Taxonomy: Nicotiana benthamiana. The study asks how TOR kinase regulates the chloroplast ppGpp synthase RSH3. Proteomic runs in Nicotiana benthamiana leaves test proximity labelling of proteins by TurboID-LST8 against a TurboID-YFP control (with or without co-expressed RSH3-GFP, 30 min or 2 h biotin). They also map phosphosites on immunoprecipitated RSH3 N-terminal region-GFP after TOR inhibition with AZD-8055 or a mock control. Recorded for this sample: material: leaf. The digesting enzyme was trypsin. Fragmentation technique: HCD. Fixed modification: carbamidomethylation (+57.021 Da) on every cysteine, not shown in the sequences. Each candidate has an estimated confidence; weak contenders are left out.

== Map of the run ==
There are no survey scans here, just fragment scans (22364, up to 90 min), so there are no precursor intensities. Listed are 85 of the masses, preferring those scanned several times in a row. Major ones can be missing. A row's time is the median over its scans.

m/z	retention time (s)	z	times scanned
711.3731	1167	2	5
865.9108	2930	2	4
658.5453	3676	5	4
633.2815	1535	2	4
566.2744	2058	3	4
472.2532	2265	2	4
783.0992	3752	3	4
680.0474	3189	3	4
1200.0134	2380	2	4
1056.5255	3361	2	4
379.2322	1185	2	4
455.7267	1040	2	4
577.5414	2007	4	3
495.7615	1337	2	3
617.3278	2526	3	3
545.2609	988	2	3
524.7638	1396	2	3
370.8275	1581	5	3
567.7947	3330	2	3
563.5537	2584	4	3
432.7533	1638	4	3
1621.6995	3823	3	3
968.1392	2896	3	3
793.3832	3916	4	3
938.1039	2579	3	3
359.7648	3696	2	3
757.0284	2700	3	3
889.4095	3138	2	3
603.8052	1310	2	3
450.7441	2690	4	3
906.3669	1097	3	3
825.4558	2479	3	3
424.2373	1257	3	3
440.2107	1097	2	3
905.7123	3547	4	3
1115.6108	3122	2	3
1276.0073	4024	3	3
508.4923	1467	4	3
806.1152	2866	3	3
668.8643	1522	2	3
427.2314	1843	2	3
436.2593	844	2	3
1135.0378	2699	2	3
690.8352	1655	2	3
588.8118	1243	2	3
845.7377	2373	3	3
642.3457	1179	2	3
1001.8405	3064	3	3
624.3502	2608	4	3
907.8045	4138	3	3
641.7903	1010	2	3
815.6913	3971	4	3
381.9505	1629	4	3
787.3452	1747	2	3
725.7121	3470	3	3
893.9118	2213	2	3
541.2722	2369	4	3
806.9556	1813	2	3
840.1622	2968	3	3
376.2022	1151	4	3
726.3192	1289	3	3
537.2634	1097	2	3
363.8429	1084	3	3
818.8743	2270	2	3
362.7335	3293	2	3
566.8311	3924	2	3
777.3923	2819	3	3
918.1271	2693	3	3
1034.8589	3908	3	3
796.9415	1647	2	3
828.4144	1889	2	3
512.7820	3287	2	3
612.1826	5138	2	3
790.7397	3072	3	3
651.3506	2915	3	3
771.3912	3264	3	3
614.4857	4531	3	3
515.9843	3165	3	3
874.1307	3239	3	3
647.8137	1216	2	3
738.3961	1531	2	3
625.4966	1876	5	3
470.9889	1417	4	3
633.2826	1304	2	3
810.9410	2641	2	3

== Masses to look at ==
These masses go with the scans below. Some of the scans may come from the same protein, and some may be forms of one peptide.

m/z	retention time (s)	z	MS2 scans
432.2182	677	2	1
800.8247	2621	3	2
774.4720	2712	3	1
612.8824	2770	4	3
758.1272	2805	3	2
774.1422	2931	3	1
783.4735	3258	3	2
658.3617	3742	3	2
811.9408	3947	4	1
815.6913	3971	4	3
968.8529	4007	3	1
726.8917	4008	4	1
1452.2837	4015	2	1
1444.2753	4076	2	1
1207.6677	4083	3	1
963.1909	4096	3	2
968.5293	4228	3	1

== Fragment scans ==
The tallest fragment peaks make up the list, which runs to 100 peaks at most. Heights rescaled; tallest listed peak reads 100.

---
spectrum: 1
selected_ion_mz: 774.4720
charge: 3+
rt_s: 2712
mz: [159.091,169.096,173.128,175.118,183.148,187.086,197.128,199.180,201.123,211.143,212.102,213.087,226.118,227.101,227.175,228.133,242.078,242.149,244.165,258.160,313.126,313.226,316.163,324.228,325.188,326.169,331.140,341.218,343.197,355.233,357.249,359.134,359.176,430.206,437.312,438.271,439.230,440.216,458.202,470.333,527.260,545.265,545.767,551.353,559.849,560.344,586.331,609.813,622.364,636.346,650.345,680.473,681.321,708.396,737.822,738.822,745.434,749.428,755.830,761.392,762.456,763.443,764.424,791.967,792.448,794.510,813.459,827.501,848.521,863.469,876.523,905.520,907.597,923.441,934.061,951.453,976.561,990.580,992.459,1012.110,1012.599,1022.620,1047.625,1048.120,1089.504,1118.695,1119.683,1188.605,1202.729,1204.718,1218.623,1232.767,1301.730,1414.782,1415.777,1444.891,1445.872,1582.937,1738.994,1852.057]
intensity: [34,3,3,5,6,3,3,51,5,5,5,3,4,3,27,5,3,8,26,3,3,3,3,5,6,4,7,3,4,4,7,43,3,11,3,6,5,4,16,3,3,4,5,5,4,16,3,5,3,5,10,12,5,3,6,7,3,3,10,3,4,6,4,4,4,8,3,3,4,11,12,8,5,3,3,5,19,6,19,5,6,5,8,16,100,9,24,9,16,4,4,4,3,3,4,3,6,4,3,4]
Top candidate: LLAGVTIAHGGVLPN(deam)INPILLPK (almost certain)
Source protein: Histone H2A (LOC104218071, A0A1U7VWI1, Nicotiana sylvestris)
Ion assignments:
- 199.18: a2
- 227.18: b2
- 228.13: int. AGV
- 242.15: int. LAG
- 244.17: y2
- 324.23: int. PIL
- 325.19: int. INP
- 326.17: int. LPN(deam)
- 341.22: int. LAGV
- 355.23: b4
- 357.25: y3
- 437.31: int. PILL
- 438.27: int. INPI
- 440.22: int. PN(deam)IN
- 470.33: y4
- 560.34: y10++
- 680.47: y6
- 791.97: y15++
- 794.51: y7
- 827.50: y16++
- 876.52: b9
- 907.60: y8
- 990.58: b11
- 1012.60: y20++
- 1022.62: y9
- 1048.12: y21++
- 1119.68: y10
- 1202.73: b13
- 1232.77: y11
- 1414.78: b15
- 1415.78: b15 iso1
- 1445.87: y14
- 1582.94: y15
- 1738.99: b18
- 1852.06: b19

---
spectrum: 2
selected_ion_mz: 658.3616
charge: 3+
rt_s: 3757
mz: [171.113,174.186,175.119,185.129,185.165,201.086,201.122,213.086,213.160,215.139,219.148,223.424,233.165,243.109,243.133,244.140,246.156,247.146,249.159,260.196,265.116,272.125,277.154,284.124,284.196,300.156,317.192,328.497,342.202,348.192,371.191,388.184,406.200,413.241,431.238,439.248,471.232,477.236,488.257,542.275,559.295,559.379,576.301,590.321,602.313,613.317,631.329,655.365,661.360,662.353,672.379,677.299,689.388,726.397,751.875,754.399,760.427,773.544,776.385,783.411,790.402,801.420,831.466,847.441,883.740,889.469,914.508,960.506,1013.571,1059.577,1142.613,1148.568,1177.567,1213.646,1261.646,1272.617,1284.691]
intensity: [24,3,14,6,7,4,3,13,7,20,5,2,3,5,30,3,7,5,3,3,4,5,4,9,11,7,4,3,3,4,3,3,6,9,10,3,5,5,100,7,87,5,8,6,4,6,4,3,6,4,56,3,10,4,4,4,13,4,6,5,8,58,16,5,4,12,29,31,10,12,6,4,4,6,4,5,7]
Top candidate: AVLEYLAAEVLELAGNAAR (almost certain)
Source protein: Histone H2A (LOC104218071, A0A1U7VWI1, Nicotiana sylvestris)
Ion assignments:
- 171.11: b2
- 175.12: y1
- 185.13: int. LA
- 185.17: int. VL-CO
- 201.09: int. AE
- 213.16: int. VL
- 215.14: int. LE-CO
- 243.11: int. AGN
- 243.13: int. LE
- 246.16: y2
- 249.16: int. YL-CO
- 272.13: int. AAE
- 277.15: int. YL
- 284.20: b3
- 300.16: int. AEV
- 317.19: y3
- 342.20: int. VLE
- 348.19: int. YLA
- 371.19: int. AAEV
- 388.18: int. LEY-H2O
- 406.20: int. LEY
- 413.24: b4
- 431.24: y4
- 471.23: y5-NH3
- 477.24: int. EYLA
- 488.26: y5
- 542.28: y6-NH3
- 559.30: y6
- 576.30: b5
- 672.38: y7
- 689.39: b6
- 760.43: b7
- 783.41: y8-H2O
- 801.42: y8
- 831.47: b8
- 914.51: y9
- 960.51: b9
- 1013.57: y10
- 1059.58: b10
- 1142.61: y11
- 1213.65: y12
- 1284.69: y13

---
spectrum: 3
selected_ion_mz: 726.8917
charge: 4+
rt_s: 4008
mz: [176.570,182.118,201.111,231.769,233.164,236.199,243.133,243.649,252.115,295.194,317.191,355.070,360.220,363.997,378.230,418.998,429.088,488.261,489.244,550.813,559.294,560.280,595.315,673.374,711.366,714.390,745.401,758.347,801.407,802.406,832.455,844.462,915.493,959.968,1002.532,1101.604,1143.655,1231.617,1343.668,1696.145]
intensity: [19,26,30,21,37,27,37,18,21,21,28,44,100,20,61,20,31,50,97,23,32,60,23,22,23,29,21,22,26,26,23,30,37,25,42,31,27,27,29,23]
Top candidate: VGSGAPVYLSAVLEYLAAEVLELAGN(deam)AAR (highly likely)
Source protein: a variant or close relative of Histone H2A (LOC104218071, A0A1U7VWI1, Nicotiana sylvestris)
Ion assignments:
- 317.19: y3
- 489.24: y5
- 560.28: y6
- 673.37: y7
- 802.41: y8
- 844.46: b9
- 915.49: y9
- 1002.53: b11
- 1101.60: b12

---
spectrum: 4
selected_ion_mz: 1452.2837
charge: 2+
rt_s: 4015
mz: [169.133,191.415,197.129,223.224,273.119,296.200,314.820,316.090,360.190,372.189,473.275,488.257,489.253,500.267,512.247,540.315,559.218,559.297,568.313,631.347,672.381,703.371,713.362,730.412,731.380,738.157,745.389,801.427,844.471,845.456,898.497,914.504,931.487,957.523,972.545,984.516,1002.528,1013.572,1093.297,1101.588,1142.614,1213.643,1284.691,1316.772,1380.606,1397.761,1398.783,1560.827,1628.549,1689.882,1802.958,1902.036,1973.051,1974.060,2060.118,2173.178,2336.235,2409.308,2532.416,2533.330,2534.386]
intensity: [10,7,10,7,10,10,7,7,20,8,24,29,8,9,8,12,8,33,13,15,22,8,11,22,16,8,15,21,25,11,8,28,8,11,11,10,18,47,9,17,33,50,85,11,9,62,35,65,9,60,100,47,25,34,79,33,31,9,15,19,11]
Compared with scan 3, the neutral mass is about 0.98 Da lighter. The peaks in common include scan 3's b9, b11 and b12. Moved by the same mass: scan 3's y5 to 488.26, y6 to 559.30, y7 to 672.38, y8 to 801.43, y9 to 914.50.
Top candidate: VGSGAPVYLSAVLEYLAAEVLELAGNAAR (almost certain)
Source protein: a variant or close relative of Histone H2A (LOC104218071, A0A1U7VWI1, Nicotiana sylvestris)
Ion assignments:
- 169.13: int. PV-CO
- 197.13: int. PV
- 273.12: int. GSGA
- 360.19: int. PVY
- 372.19: b5
- 473.28: int. PVYL
- 488.26: y5
- 540.32: a7
- 559.30: y6
- 568.31: b7
- 631.35: int. PVYLSA
- 672.38: y7
- 713.36: b8-H2O
- 731.38: b8
- 801.43: y8
- 844.47: b9
- 845.46: y16++
- 914.50: y9
- 931.49: b10
- 984.52: b11-H2O
- 1002.53: b11
- 1013.57: y10
- 1101.59: b12
- 1142.61: y11
- 1213.64: y12
- 1284.69: y13
- 1397.76: y14
- 1560.83: y15
- 1689.88: y16
- 1802.96: y17
- 1902.04: y18
- 1973.05: y19
- 1974.06: y19 iso1
- 2060.12: y20
- 2173.18: y21
- 2336.24: y22
- 2532.42: y24

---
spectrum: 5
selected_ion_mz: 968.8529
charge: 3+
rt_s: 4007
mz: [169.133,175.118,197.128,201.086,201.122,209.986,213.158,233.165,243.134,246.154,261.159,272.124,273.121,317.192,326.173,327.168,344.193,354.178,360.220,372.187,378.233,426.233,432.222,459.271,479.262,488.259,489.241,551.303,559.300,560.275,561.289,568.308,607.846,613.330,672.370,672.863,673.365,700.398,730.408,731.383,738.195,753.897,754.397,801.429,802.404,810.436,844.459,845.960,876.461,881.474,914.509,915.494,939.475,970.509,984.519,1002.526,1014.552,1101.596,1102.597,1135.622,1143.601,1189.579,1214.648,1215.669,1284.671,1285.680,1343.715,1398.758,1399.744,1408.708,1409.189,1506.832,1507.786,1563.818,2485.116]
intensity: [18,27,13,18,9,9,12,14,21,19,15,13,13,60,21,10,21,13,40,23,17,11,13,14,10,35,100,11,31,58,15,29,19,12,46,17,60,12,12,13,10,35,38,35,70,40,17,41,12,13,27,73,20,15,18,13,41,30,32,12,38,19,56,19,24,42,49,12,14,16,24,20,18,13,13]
The same neutral mass as scan 3, in a different charge state and at about the same time. Recurring here: that scan's b11, b12, y3, y5, y6, y7, y8 and y9.
Top candidate: VGSGAPVYLSAVLEYLAAEVLELAGN(deam)AAR (almost certain)
Source protein: a variant or close relative of Histone H2A (LOC104218071, A0A1U7VWI1, Nicotiana sylvestris)
Ion assignments:
- 169.13: int. PV-CO
- 175.12: y1
- 197.13: int. PV
- 201.09: int. AE
- 201.12: int. LS
- 213.16: int. VL
- 243.13: int. LE
- 246.15: y2
- 272.12: int. AAE
- 273.12: int. GSGA
- 317.19: y3
- 344.19: a5
- 354.18: b5-H2O
- 372.19: b5
- 432.22: y4
- 489.24: y5
- 560.28: y6
- 568.31: b7
- 673.37: y7
- 731.38: b8
- 802.40: y8
- 844.46: b9
- 915.49: y9
- 984.52: b11-H2O
- 1002.53: b11
- 1014.55: y10
- 1101.60: b12
- 1102.60: b12 iso1
- 1143.60: y11
- 1214.65: y12
- 1285.68: y13
- 1343.72: b14
- 1398.76: y14

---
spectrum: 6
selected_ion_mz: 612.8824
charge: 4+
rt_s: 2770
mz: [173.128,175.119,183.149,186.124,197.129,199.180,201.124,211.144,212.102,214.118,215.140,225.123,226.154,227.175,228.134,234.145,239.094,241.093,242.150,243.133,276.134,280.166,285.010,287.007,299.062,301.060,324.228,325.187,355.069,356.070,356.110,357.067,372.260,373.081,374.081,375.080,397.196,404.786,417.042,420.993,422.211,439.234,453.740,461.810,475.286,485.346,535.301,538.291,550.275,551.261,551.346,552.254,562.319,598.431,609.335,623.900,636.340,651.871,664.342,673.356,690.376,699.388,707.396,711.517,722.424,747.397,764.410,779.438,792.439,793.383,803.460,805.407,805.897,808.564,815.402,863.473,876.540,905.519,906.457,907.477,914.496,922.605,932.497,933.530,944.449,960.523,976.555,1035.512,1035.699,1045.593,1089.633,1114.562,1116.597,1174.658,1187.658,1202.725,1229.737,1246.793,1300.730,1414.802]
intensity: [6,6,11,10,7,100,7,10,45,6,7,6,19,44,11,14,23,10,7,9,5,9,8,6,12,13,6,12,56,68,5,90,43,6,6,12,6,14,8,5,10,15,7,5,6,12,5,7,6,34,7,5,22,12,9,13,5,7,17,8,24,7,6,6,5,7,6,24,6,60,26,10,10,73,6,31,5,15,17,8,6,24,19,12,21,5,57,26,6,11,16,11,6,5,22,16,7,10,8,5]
Against scan 1, this peptide measures about 127.11 Da heavier. Recurring here: scan 1's b2, b9 and b13. Shifted by that mass, divided by the ion's charge: that scan's y10 to 1246.79 (y11 here), y10++ to 623.90 (y11++ here).
Top candidate: LLAGVTIAHGGVLPNINPILLPKK (highly likely)
Source protein: Histone H2A (LOC104218071, A0A1U7VWI1, Nicotiana sylvestris)
Ion assignments:
- 199.18: a2
- 214.12: int. GGV
- 227.18: b2
- 228.13: int. AGV
- 242.15: int. LAG
- 324.23: int. PIL
- 325.19: int. LPN
- 372.26: y3
- 404.79: y7++
- 439.23: int. PNIN
- 461.81: y8++
- 485.35: y4
- 598.43: y5
- 623.90: y11++
- 711.52: y6
- 808.56: y7
- 876.54: b9
- 922.61: y8
- 1035.70: y9
- 1089.63: b12
- 1202.73: b13
- 1246.79: y11

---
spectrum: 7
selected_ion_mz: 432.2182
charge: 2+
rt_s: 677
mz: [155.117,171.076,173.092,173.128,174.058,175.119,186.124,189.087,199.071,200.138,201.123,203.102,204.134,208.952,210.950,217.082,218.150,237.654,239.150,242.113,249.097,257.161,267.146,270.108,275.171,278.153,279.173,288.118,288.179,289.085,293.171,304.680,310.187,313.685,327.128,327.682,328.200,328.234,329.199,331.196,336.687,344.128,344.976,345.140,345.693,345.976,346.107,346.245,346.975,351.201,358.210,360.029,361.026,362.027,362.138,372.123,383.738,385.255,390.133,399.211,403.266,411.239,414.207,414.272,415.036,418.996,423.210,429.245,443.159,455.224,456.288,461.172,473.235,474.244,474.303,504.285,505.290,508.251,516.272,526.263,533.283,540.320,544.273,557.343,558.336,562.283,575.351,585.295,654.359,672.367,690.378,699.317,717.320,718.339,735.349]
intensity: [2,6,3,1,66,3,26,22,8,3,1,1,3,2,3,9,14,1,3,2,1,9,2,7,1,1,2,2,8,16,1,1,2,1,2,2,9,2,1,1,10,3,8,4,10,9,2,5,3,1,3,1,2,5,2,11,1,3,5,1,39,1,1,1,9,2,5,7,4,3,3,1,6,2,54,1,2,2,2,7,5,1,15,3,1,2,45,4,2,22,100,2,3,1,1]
Top candidate: (ac)-MDTAGKAK (almost certain)
Source protein: Histone H2A (LOC104218071, A0A1U7VWI1, Nicotiana sylvestris)
Ion assignments:
- 173.09: int. TA
- 174.06: b1
- 186.12: int. GK
- 189.09: int. DT-CO
- 199.07: int. DT-H2O
- 200.14: y2-H2O
- 201.12: y2-NH3
- 217.08: int. DT
- 218.15: y2
- 237.65: y5++
- 257.16: int. AGK
- 270.11: int. DTA-H2O
- 279.17: y6-H2O++
- 288.12: int. DTA
- 288.18: y6++
- 289.09: b2
- 328.20: int. AGKA
- 328.23: y3-H2O
- 336.69: y7-H2O++
- 345.14: int. DTAG
- 345.69: y7++
- 346.25: y3
- 358.21: int. TAGK
- 362.14: a3
- 372.12: b3-H2O
- 385.26: y4-H2O
- 390.13: b3
- 403.27: y4
- 423.21: precursor-H2O++
- 443.16: b4-H2O
- 461.17: b4
- 474.30: y5
- 557.34: y6-H2O
- 575.35: y6
- 672.37: y7-H2O
- 690.38: y7
- 699.32: b7-H2O
- 717.32: b7

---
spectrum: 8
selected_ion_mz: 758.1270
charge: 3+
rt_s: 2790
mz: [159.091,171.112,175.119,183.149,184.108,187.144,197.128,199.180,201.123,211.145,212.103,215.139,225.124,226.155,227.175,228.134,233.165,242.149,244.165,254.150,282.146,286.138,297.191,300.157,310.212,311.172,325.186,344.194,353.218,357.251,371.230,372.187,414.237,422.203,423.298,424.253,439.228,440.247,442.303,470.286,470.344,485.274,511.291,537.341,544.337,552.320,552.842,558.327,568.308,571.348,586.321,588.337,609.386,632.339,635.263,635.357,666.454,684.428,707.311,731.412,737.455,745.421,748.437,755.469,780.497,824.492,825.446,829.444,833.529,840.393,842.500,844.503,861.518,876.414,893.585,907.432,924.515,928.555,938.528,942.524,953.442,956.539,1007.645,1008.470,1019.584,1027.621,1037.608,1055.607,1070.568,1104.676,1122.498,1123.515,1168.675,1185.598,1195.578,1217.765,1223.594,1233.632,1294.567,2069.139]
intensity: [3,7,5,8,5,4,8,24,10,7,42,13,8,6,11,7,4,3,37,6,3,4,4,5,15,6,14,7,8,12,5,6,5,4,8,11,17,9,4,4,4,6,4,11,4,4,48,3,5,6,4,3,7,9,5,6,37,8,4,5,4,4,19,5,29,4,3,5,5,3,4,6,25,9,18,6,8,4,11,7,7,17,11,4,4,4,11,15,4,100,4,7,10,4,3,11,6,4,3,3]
Top candidate: LLSGVTIASGGVLPNINPVLLPK (almost certain)
Source protein: a variant or close relative of Histone H2A (LOC104218071, A0A1U7VWI1, Nicotiana sylvestris)
Ion assignments:
- 183.15: int. LP-CO
- 184.11: int. PN-CO
- 187.14: int. TI-CO
- 197.13: int. PV
- 199.18: a2
- 201.12: int. LS
- 211.15: int. LP
- 212.10: int. PN
- 215.14: int. TI
- 226.16: y2-H2O
- 227.18: b2
- 228.13: int. NI
- 244.17: y2
- 310.21: int. VLP
- 311.17: int. NPV
- 325.19: int. LPN
- 353.22: b4-H2O
- 357.25: y3
- 371.23: b4
- 423.30: int. PVLL
- 424.25: int. VLPN
- 439.23: int. PNIN
- 544.34: y10-NH3++
- 552.84: y10++
- 571.35: b6
- 609.39: y11++
- 666.45: y6
- 684.43: b7
- 737.46: b8-H2O
- 755.47: b8
- 780.50: y7
- 824.49: b9-H2O
- 842.50: b9
- 893.59: y8
- 938.53: b11-H2O
- 956.54: b11
- 1027.62: a12
- 1037.61: b12-H2O
- 1055.61: b12
- 1104.68: y10
- 1217.77: y11

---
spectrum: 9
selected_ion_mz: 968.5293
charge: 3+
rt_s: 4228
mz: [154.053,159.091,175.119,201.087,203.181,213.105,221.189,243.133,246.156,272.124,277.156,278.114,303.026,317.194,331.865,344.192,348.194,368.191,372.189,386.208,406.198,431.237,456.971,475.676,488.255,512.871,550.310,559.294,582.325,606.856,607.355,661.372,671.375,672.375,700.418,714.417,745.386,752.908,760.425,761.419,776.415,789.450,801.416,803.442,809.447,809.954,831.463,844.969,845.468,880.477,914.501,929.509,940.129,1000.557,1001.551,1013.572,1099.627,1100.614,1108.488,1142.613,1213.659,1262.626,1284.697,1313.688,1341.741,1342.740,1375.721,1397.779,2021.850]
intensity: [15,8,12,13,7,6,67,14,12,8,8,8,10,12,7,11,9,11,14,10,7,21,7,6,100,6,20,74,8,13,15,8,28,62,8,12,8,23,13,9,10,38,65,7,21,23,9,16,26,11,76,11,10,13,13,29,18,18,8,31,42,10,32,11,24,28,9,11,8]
The same neutral mass as scan 4, at another charge, but 4 min later. Recurring here: scan 4's y7, y8, y9, y10, y11, y12, y13 and y14.
Top candidate: VGSGAPVYLSAVLEYLAAEVLELAGNAAR (highly likely)
Source protein: a variant or close relative of Histone H2A (LOC104218071, A0A1U7VWI1, Nicotiana sylvestris)
Ion assignments:
- 175.12: y1
- 201.09: int. AE
- 243.13: int. LE
- 246.16: y2
- 272.12: int. AAE
- 277.16: int. YL
- 317.19: y3
- 344.19: a5
- 348.19: int. YLA
- 372.19: b5
- 406.20: int. LEY
- 431.24: y4
- 488.26: y5
- 559.29: y6
- 672.38: y7
- 801.42: y8
- 914.50: y9
- 1013.57: y10
- 1142.61: y11
- 1213.66: y12
- 1284.70: y13
- 1397.78: y14

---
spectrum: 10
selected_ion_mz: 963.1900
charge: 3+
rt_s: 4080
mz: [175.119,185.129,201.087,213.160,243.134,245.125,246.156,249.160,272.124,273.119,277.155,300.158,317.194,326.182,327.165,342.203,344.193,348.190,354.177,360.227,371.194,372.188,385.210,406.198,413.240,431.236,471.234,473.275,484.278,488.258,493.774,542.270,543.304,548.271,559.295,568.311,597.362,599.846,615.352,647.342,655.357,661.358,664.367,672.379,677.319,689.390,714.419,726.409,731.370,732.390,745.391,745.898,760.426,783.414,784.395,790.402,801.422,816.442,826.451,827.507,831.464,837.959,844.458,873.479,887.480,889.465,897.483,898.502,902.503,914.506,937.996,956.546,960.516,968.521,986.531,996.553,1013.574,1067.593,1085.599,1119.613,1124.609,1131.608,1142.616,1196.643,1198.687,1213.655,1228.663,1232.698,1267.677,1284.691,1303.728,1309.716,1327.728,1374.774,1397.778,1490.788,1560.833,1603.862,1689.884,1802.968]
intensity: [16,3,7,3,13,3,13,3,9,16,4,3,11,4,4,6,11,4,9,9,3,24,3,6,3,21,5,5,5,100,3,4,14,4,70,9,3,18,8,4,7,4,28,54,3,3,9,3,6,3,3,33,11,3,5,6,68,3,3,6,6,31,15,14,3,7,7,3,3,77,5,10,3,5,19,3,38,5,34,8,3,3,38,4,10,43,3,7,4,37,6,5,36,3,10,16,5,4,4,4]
Compared with scan 2, the neutral mass is about 914.49 Da heavier. Recurring here: scan 2's y6, y7, y8, y9, y10, y11, y12 and y13. Shifted by that mass: scan 2's b2 to 1085.60 (b12 here), b3 to 1198.69 (b13 here), b4 to 1327.73 (b14 here), b5 to 1490.79 (b15 here), b6 to 1603.86 (b16 here).
Top candidate: VGSGAPVYLAAVLEYLAAEVLELAGNAAR (almost certain)
Source protein: Histone H2A (LOC104218071, A0A1U7VWI1, Nicotiana sylvestris)
Ion assignments:
- 175.12: y1
- 185.13: int. LA
- 201.09: int. AE
- 213.16: int. VL
- 243.13: int. LE
- 246.16: y2
- 249.16: int. YL-CO
- 272.12: int. AAE
- 273.12: int. GSGA
- 277.16: int. YL
- 300.16: int. AEV
- 317.19: y3
- 342.20: int. VLE
- 344.19: a5
- 348.19: int. YLA
- 354.18: b5-H2O
- 371.19: int. AAEV
- 372.19: b5
- 385.21: int. LAAE
- 406.20: int. LEY
- 413.24: int. AVLE
- 431.24: y4
- 471.23: y5-NH3
- 473.28: int. PVYL
- 488.26: y5
- 542.27: y6-NH3
- 559.30: y6
- 568.31: b7
- 615.35: int. PVYLAA
- 655.36: y7-NH3
- 672.38: y7
- 731.37: b8
- 783.41: y8-H2O
- 784.40: y8-NH3
- 801.42: y8
- 826.45: b9-H2O
- 844.46: b9
- 897.48: b10-H2O
- 914.51: y9
- 968.52: b11-H2O
- 986.53: b11
- 996.55: y10-NH3
- 1013.57: y10
- 1067.59: b12-H2O
- 1085.60: b12
- 1124.61: y11-H2O
- 1142.62: y11
- 1198.69: b13
- 1213.66: y12
- 1284.69: y13
- 1309.72: b14-H2O
- 1327.73: b14
- 1397.78: y14
- 1490.79: b15
- 1560.83: y15
- 1603.86: b16
- 1689.88: y16
- 1802.97: y17

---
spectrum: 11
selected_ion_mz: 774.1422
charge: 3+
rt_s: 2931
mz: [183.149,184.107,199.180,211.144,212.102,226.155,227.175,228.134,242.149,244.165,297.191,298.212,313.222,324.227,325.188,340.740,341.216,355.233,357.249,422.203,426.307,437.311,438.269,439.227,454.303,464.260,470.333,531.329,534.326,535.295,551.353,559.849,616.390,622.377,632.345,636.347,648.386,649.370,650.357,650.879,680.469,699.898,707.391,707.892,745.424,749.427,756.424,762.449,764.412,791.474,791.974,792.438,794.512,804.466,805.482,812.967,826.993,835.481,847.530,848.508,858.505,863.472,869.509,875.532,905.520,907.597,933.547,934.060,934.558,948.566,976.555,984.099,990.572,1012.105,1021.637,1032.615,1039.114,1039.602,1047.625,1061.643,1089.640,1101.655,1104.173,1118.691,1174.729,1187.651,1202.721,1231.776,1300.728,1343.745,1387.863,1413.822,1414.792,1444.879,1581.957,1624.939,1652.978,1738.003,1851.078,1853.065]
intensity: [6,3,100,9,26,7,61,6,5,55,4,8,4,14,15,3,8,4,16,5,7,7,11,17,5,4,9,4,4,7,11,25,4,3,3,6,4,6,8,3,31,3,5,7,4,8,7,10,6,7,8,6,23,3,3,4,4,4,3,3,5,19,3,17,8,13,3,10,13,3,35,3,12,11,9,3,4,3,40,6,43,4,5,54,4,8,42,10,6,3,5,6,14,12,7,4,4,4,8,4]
Relative to scan 1, the neutral mass is about 0.99 Da lighter. Recurring here: that scan's b11, b13, y2, y3, y4, y6, y7 and y8. Moved by the same mass: that scan's b15 to 1413.82, b18 to 1738.00, b19 to 1851.08, y9 to 1021.64, y10 to 1118.69.
Top candidate: LLAGVTIAHGGVLPNINPILLPK (almost certain)
Source protein: Histone H2A (LOC104218071, A0A1U7VWI1, Nicotiana sylvestris)
Ion assignments:
- 183.15: int. LP-CO
- 184.11: int. PN-CO
- 199.18: a2
- 211.14: int. LP
- 212.10: int. PN
- 226.16: y2-H2O
- 227.18: b2
- 228.13: int. NI
- 242.15: int. LAG
- 244.17: y2
- 298.21: b3
- 324.23: int. PIL
- 325.19: int. LPN
- 340.74: y6++
- 341.22: int. LAGV
- 355.23: b4
- 357.25: y3
- 426.31: a5
- 437.31: int. PILL
- 438.27: int. LPNI
- 439.23: int. PNIN
- 454.30: b5
- 470.33: y4
- 559.85: y10++
- 616.39: y11++
- 649.37: int. PNINPI
- 680.47: y6
- 791.47: y15++
- 791.97: y15++ iso1
- 794.51: y7
- 826.99: y16++
- 869.51: b18++
- 907.60: y8
- 933.55: b10
- 934.06: y18++
- 934.56: y18++ iso1
- 990.57: b11
- 1012.11: y20++
- 1021.64: y9
- 1047.63: y21++
- 1061.64: a12
- 1089.64: b12
- 1101.66: y10-NH3
- 1104.17: y22++
- 1118.69: y10
- 1174.73: a13
- 1202.72: b13
- 1231.78: y11
- 1387.86: y13
- 1413.82: b15
- 1444.88: y14
- 1581.96: y15
- 1652.98: y16
- 1738.00: b18
- 1851.08: b19

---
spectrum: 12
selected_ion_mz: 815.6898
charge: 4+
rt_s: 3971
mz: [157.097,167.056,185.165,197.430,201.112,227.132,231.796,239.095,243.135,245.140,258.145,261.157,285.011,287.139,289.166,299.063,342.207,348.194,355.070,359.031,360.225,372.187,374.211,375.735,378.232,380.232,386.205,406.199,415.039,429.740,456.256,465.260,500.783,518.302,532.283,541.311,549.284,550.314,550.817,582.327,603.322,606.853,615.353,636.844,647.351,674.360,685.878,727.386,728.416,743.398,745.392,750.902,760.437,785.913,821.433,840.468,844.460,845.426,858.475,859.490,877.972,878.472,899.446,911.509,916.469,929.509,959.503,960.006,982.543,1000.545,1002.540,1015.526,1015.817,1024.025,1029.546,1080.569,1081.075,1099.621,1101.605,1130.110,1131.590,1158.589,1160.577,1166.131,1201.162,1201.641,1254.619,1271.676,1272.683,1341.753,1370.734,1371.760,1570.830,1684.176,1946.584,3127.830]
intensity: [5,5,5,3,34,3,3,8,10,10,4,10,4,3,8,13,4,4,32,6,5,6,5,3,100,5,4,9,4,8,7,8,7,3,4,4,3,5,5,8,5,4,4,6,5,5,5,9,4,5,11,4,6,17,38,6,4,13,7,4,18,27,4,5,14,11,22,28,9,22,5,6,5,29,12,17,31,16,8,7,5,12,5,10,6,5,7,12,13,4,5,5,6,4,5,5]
Top candidate: VGTGAPVYLAAVLEYLAAEVLELAGNAARDNK selected as M+1 (highly likely); or VGSGAPIYLAAVLEYLAAEVLELAGNAARDNK selected as M+1 (less likely)
Different peptides fit this precursor.
Source protein: a variant or close relative of Histone H2A (LOC104218071, A0A1U7VWI1, Nicotiana sylvestris)
Ion assignments, taking the likeliest candidate:
- 157.10: b2
- 243.14: int. LE
- 258.15: b3
- 261.16: y2
- 348.19: int. YLA
- 386.21: b5
- 406.20: int. LEY
- 532.28: y4
- 582.33: b7
- 603.32: y5
- 615.35: int. PVYLAA
- 674.36: y6
- 685.88: y13++
- 727.39: b8-H2O
- 745.39: b8
- 785.91: y15++
- 821.43: y16++
- 840.47: b9-H2O
- 845.43: y8
- 858.48: b9
- 877.97: y17++
- 878.47: y17++ iso1
- 899.45: y9-NH3
- 911.51: b10-H2O
- 916.47: y9
- 929.51: b10
- 959.50: y18++
- 960.01: y18++ iso1
- 982.54: b11-H2O
- 1000.55: b11
- 1015.53: y19-NH3++
- 1024.03: y19++
- 1029.55: y10
- 1080.57: y20++
- 1081.08: y20++ iso1
- 1099.62: b12
- 1130.11: y21++
- 1158.59: y11
- 1201.16: y23++
- 1271.68: y12
- 1272.68: y12 iso1
- 1341.75: b14
- 1370.73: y13
- 1570.83: y15

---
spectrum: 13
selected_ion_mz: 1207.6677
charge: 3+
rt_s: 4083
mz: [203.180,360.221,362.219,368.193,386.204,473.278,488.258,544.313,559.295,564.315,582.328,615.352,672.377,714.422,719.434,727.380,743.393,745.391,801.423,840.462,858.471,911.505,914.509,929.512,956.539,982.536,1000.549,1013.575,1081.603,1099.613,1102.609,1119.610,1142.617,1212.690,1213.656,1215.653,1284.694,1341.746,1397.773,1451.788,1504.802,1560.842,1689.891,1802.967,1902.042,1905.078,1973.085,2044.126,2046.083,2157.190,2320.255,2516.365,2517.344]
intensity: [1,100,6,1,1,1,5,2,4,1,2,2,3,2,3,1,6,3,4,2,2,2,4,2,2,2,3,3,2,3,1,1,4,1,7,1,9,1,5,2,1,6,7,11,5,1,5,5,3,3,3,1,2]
Top candidate: GRYAQRVGSGAPVYLAAVLEYLAAEVLELAGNAAR selected as M+2 (highly likely)
Source protein: Histone H2A (LOC104218071, A0A1U7VWI1, Nicotiana sylvestris)
Ion assignments:
- 473.28: int. PVYL
- 488.26: y5
- 544.31: int. PVYLA
- 559.30: y6
- 615.35: int. PVYLAA
- 672.38: y7
- 801.42: y8
- 914.51: y9
- 956.54: b19-H2O++
- 1013.58: y10
- 1142.62: y11
- 1213.66: y12
- 1284.69: y13
- 1397.77: y14
- 1560.84: y15
- 1689.89: y16
- 1802.97: y17
- 1902.04: y18
- 1973.09: y19
- 2044.13: y20
- 2157.19: y21
- 2320.26: y22
- 2516.37: y24

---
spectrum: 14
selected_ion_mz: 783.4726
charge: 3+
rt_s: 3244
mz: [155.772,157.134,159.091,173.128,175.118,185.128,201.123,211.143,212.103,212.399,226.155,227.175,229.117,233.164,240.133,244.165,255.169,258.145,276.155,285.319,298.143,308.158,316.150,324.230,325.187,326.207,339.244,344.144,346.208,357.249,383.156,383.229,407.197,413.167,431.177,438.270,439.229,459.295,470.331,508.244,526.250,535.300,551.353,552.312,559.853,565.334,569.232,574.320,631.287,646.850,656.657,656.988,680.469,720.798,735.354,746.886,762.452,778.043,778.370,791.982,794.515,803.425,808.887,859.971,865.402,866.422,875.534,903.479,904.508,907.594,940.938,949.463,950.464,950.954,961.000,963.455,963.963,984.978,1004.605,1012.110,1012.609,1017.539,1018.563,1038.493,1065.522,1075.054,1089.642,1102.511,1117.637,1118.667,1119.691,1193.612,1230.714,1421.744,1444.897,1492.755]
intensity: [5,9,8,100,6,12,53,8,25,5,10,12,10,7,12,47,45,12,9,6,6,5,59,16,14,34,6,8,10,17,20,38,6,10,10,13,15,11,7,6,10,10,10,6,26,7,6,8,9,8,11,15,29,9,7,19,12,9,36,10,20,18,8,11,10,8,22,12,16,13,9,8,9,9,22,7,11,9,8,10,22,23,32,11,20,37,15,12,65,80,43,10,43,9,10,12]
Compared with scan 11, this peptide measures about 27.99 Da heavier. Shared peaks include that scan's y3, y4, y6, y7, y8, y10++, y14 and y20++. Shifted by that mass: that scan's b2 to 255.17, b3 to 326.21, b4 to 383.23, b11 to 1018.56, b12 to 1117.64.
Top candidate: (fo)-LLAGVTIAHGGVLPNINPILLPK (highly likely)
Source protein: Histone H2A (LOC104218071, A0A1U7VWI1, Nicotiana sylvestris)
Ion assignments:
- 226.16: y2-H2O
- 227.18: a2
- 240.13: int. GVT-H2O
- 244.17: y2
- 255.17: b2
- 258.15: int. GVT
- 324.23: int. PIL
- 325.19: int. LPN
- 326.21: b3
- 357.25: y3
- 383.23: b4
- 438.27: int. LPNI
- 439.23: int. PNIN
- 470.33: y4
- 559.85: y10++
- 565.33: b6-H2O
- 680.47: y6
- 794.52: y7
- 904.51: b9
- 907.59: y8
- 1004.61: y9-NH3
- 1012.11: y20++
- 1012.61: y20++ iso1
- 1018.56: b11
- 1089.64: a12
- 1117.64: b12
- 1230.71: b13
- 1444.90: y14

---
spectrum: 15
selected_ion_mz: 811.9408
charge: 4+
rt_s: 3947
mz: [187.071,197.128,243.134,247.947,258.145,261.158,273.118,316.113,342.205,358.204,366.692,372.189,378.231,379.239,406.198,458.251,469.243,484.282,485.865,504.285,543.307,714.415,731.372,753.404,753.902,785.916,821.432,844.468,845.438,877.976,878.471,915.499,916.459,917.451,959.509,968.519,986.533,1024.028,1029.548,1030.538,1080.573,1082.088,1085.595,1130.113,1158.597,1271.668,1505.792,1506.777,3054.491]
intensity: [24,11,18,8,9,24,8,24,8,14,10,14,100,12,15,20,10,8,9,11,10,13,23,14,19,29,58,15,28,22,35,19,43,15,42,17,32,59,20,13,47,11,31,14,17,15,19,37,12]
Against scan 10, the neutral mass is about 357.19 Da heavier. Shared peaks include that scan's b5, b8, b9, b11 and b12. Moved by the same mass: that scan's y5 to 845.44 (y8 here), y7 to 1029.55 (y10 here), y8 to 1158.60 (y11 here), y9 to 1271.67 (y12 here).
Top candidate: VGSGAPVYLAAVLEYLAAEVLELAGNAARDNK (highly likely)
Source protein: Histone H2A (LOC104218071, A0A1U7VWI1, Nicotiana sylvestris)
Ion assignments:
- 197.13: int. PV
- 243.13: int. LE
- 261.16: y2
- 273.12: int. GSGA
- 342.21: int. VLE
- 372.19: b5
- 406.20: int. LEY
- 469.24: b6
- 731.37: b8
- 785.92: y15++
- 821.43: y16++
- 844.47: b9
- 845.44: y8
- 877.98: y17++
- 878.47: y17++ iso1
- 915.50: b10
- 916.46: y9
- 959.51: y18++
- 968.52: b11-H2O
- 986.53: b11
- 1024.03: y19++
- 1029.55: y10
- 1080.57: y20++
- 1085.60: b12
- 1130.11: y21++
- 1158.60: y11
- 1271.67: y12

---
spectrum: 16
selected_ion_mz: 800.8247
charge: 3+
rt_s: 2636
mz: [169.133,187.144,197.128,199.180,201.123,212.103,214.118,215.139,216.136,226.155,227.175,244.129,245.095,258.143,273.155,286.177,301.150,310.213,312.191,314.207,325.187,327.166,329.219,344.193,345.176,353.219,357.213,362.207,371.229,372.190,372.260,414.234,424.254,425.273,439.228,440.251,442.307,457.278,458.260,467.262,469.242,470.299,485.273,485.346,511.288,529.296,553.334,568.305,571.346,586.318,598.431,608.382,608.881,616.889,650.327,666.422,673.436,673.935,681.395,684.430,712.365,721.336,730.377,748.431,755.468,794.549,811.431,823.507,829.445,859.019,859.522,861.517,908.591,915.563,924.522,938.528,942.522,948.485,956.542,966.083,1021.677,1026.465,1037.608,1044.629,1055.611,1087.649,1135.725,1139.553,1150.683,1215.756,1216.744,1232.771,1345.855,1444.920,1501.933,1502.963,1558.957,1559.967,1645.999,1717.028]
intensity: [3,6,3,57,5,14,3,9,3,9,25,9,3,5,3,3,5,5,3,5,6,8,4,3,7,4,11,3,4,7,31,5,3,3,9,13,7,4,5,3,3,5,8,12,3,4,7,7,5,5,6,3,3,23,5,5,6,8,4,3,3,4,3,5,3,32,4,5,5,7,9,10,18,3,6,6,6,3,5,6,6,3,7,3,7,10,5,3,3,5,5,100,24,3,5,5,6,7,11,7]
Compared with scan 8, the neutral mass is about 128.09 Da heavier. Recurring here: scan 8's b2, b4, b6, b7, b8, b11 and b12. Shifted by that mass: scan 8's y2 to 372.26 (y3 here), y3 to 485.35 (y4 here), y6 to 794.55 (y7 here), y7 to 908.59 (y8 here), y8 to 1021.68 (y9 here).
Top candidate: LLSGVTIASGGVLPNINPVLLPKK (almost certain)
Source protein: a variant or close relative of Histone H2A (LOC104218071, A0A1U7VWI1, Nicotiana sylvestris)
Ion assignments:
- 169.13: int. PV-CO
- 187.14: int. TI-CO
- 197.13: int. PV
- 199.18: a2
- 201.12: int. LS
- 212.10: int. PN
- 214.12: int. GGV
- 215.14: int. TI
- 226.16: int. PK
- 227.18: b2
- 244.13: int. SGV
- 258.14: int. LSG
- 286.18: int. TIA
- 301.15: int. SGGV
- 310.21: int. VLP
- 314.21: b3
- 325.19: int. LPN
- 345.18: int. SGVT
- 353.22: b4-H2O
- 357.21: int. LSGV
- 371.23: b4
- 372.26: y3
- 424.25: int. VLPN
- 439.23: int. PNIN
- 470.30: b5
- 485.35: y4
- 553.33: b6-H2O
- 571.35: b6
- 598.43: y5
- 608.38: y11-NH3++
- 608.88: y11-NH3++ iso1
- 616.89: y11++
- 666.42: b7-H2O
- 673.44: y12++
- 673.94: y12++ iso1
- 684.43: b7
- 755.47: b8
- 794.55: y7
- 823.51: y16++
- 859.02: y17++
- 859.52: y17++ iso1
- 908.59: y8
- 915.56: y18++
- 938.53: b11-H2O
- 956.54: b11
- 966.08: y19++
- 1021.68: y9
- 1037.61: b12-H2O
- 1055.61: b12
- 1087.65: y22++
- 1135.73: y10
- 1150.68: b13-H2O
- 1215.76: y11-NH3
- 1232.77: y11
- 1345.86: y12
- 1444.92: y13
- 1501.93: y14
- 1558.96: y15
- 1559.97: y15 iso1
- 1646.00: y16
- 1717.03: y17

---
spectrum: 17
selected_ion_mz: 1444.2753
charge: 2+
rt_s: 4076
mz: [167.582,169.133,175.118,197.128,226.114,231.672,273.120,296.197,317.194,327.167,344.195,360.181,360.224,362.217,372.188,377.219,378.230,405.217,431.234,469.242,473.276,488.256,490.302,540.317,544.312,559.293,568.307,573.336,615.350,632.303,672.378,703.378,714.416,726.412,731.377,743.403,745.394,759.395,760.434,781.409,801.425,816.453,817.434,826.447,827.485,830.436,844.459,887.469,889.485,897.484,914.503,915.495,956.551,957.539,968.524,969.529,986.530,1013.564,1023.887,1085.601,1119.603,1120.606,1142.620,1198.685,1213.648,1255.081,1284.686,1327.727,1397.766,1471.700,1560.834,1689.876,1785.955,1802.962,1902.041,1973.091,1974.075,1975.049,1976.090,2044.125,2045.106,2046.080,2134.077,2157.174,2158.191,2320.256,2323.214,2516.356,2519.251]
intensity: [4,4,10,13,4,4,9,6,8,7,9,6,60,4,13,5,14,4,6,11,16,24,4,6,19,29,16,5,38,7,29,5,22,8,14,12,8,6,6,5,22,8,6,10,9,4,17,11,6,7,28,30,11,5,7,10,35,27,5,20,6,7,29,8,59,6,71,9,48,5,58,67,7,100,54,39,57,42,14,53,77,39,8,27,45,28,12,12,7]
The same neutral mass as scan 10, at another charge and at about the same time. Recurring here: that scan's y10, y11, y12, y13, y14, y15, y16 and y17.
Top candidate: VGSGAPVYLAAVLEYLAAEVLELAGNAAR (almost certain)
Source protein: Histone H2A (LOC104218071, A0A1U7VWI1, Nicotiana sylvestris)
Ion assignments:
- 169.13: int. PV-CO
- 175.12: y1
- 197.13: int. PV
- 226.11: b3-H2O
- 273.12: int. GSGA
- 317.19: y3
- 344.20: a5
- 372.19: b5
- 431.23: y4
- 469.24: b6
- 473.28: int. PVYL
- 488.26: y5
- 540.32: a7
- 544.31: int. PVYLA
- 559.29: y6
- 568.31: b7
- 615.35: int. PVYLAA
- 672.38: y7
- 703.38: a8
- 731.38: b8
- 801.43: y8
- 826.45: b9-H2O
- 844.46: b9
- 897.48: b10-H2O
- 914.50: y9
- 915.50: b10
- 968.52: b11-H2O
- 986.53: b11
- 1013.56: y10
- 1085.60: b12
- 1142.62: y11
- 1198.69: b13
- 1213.65: y12
- 1284.69: y13
- 1327.73: b14
- 1397.77: y14
- 1560.83: y15
- 1689.88: y16
- 1785.96: y17-NH3
- 1802.96: y17
- 1902.04: y18
- 1973.09: y19
- 1974.08: b20
- 2044.13: y20
- 2157.17: y21
- 2158.19: y21 iso1
- 2320.26: y22
- 2516.36: y24

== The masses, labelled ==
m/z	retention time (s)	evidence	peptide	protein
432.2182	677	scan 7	(ac)-MDTAGKAK	Histone H2A (A0A1U7VWI1)
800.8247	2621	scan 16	LLSGVTIASGGVLPNINPVLLPKK	a variant or close relative of Histone H2A (A0A1U7VWI1)
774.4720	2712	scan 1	LLAGVTIAHGGVLPN(deam)INPILLPK	Histone H2A (A0A1U7VWI1)
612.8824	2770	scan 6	LLAGVTIAHGGVLPNINPILLPKK	Histone H2A (A0A1U7VWI1)
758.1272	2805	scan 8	LLSGVTIASGGVLPNINPVLLPK	a variant or close relative of Histone H2A (A0A1U7VWI1)
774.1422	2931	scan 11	LLAGVTIAHGGVLPNINPILLPK	Histone H2A (A0A1U7VWI1)
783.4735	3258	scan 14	(fo)-LLAGVTIAHGGVLPNINPILLPK	Histone H2A (A0A1U7VWI1)
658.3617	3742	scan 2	AVLEYLAAEVLELAGNAAR	Histone H2A (A0A1U7VWI1)
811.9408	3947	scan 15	VGSGAPVYLAAVLEYLAAEVLELAGNAARDNK	Histone H2A (A0A1U7VWI1)
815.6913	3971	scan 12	VGTGAPVYLAAVLEYLAAEVLELAGNAARDNK selected as M+1	a variant or close relative of Histone H2A (A0A1U7VWI1)
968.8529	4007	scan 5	VGSGAPVYLSAVLEYLAAEVLELAGN(deam)AAR	a variant or close relative of Histone H2A (A0A1U7VWI1)
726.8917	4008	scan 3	VGSGAPVYLSAVLEYLAAEVLELAGN(deam)AAR	a variant or close relative of Histone H2A (A0A1U7VWI1)
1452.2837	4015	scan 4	VGSGAPVYLSAVLEYLAAEVLELAGNAAR	a variant or close relative of Histone H2A (A0A1U7VWI1)
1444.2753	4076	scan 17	VGSGAPVYLAAVLEYLAAEVLELAGNAAR	Histone H2A (A0A1U7VWI1)
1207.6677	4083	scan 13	GRYAQRVGSGAPVYLAAVLEYLAAEVLELAGNAAR selected as M+2	Histone H2A (A0A1U7VWI1)
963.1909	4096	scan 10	VGSGAPVYLAAVLEYLAAEVLELAGNAAR	Histone H2A (A0A1U7VWI1)
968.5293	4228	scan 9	VGSGAPVYLSAVLEYLAAEVLELAGNAAR	a variant or close relative of Histone H2A (A0A1U7VWI1)

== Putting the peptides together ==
- Scans 1, 2, 3, 4, 5, 6, 7, 8, 9, 10, 11, 12, 13, 14, 15, 16 and 17: 11 peptides of Histone H2A (LOC104218071, A0A1U7VWI1, Nicotiana sylvestris) or of its close relatives.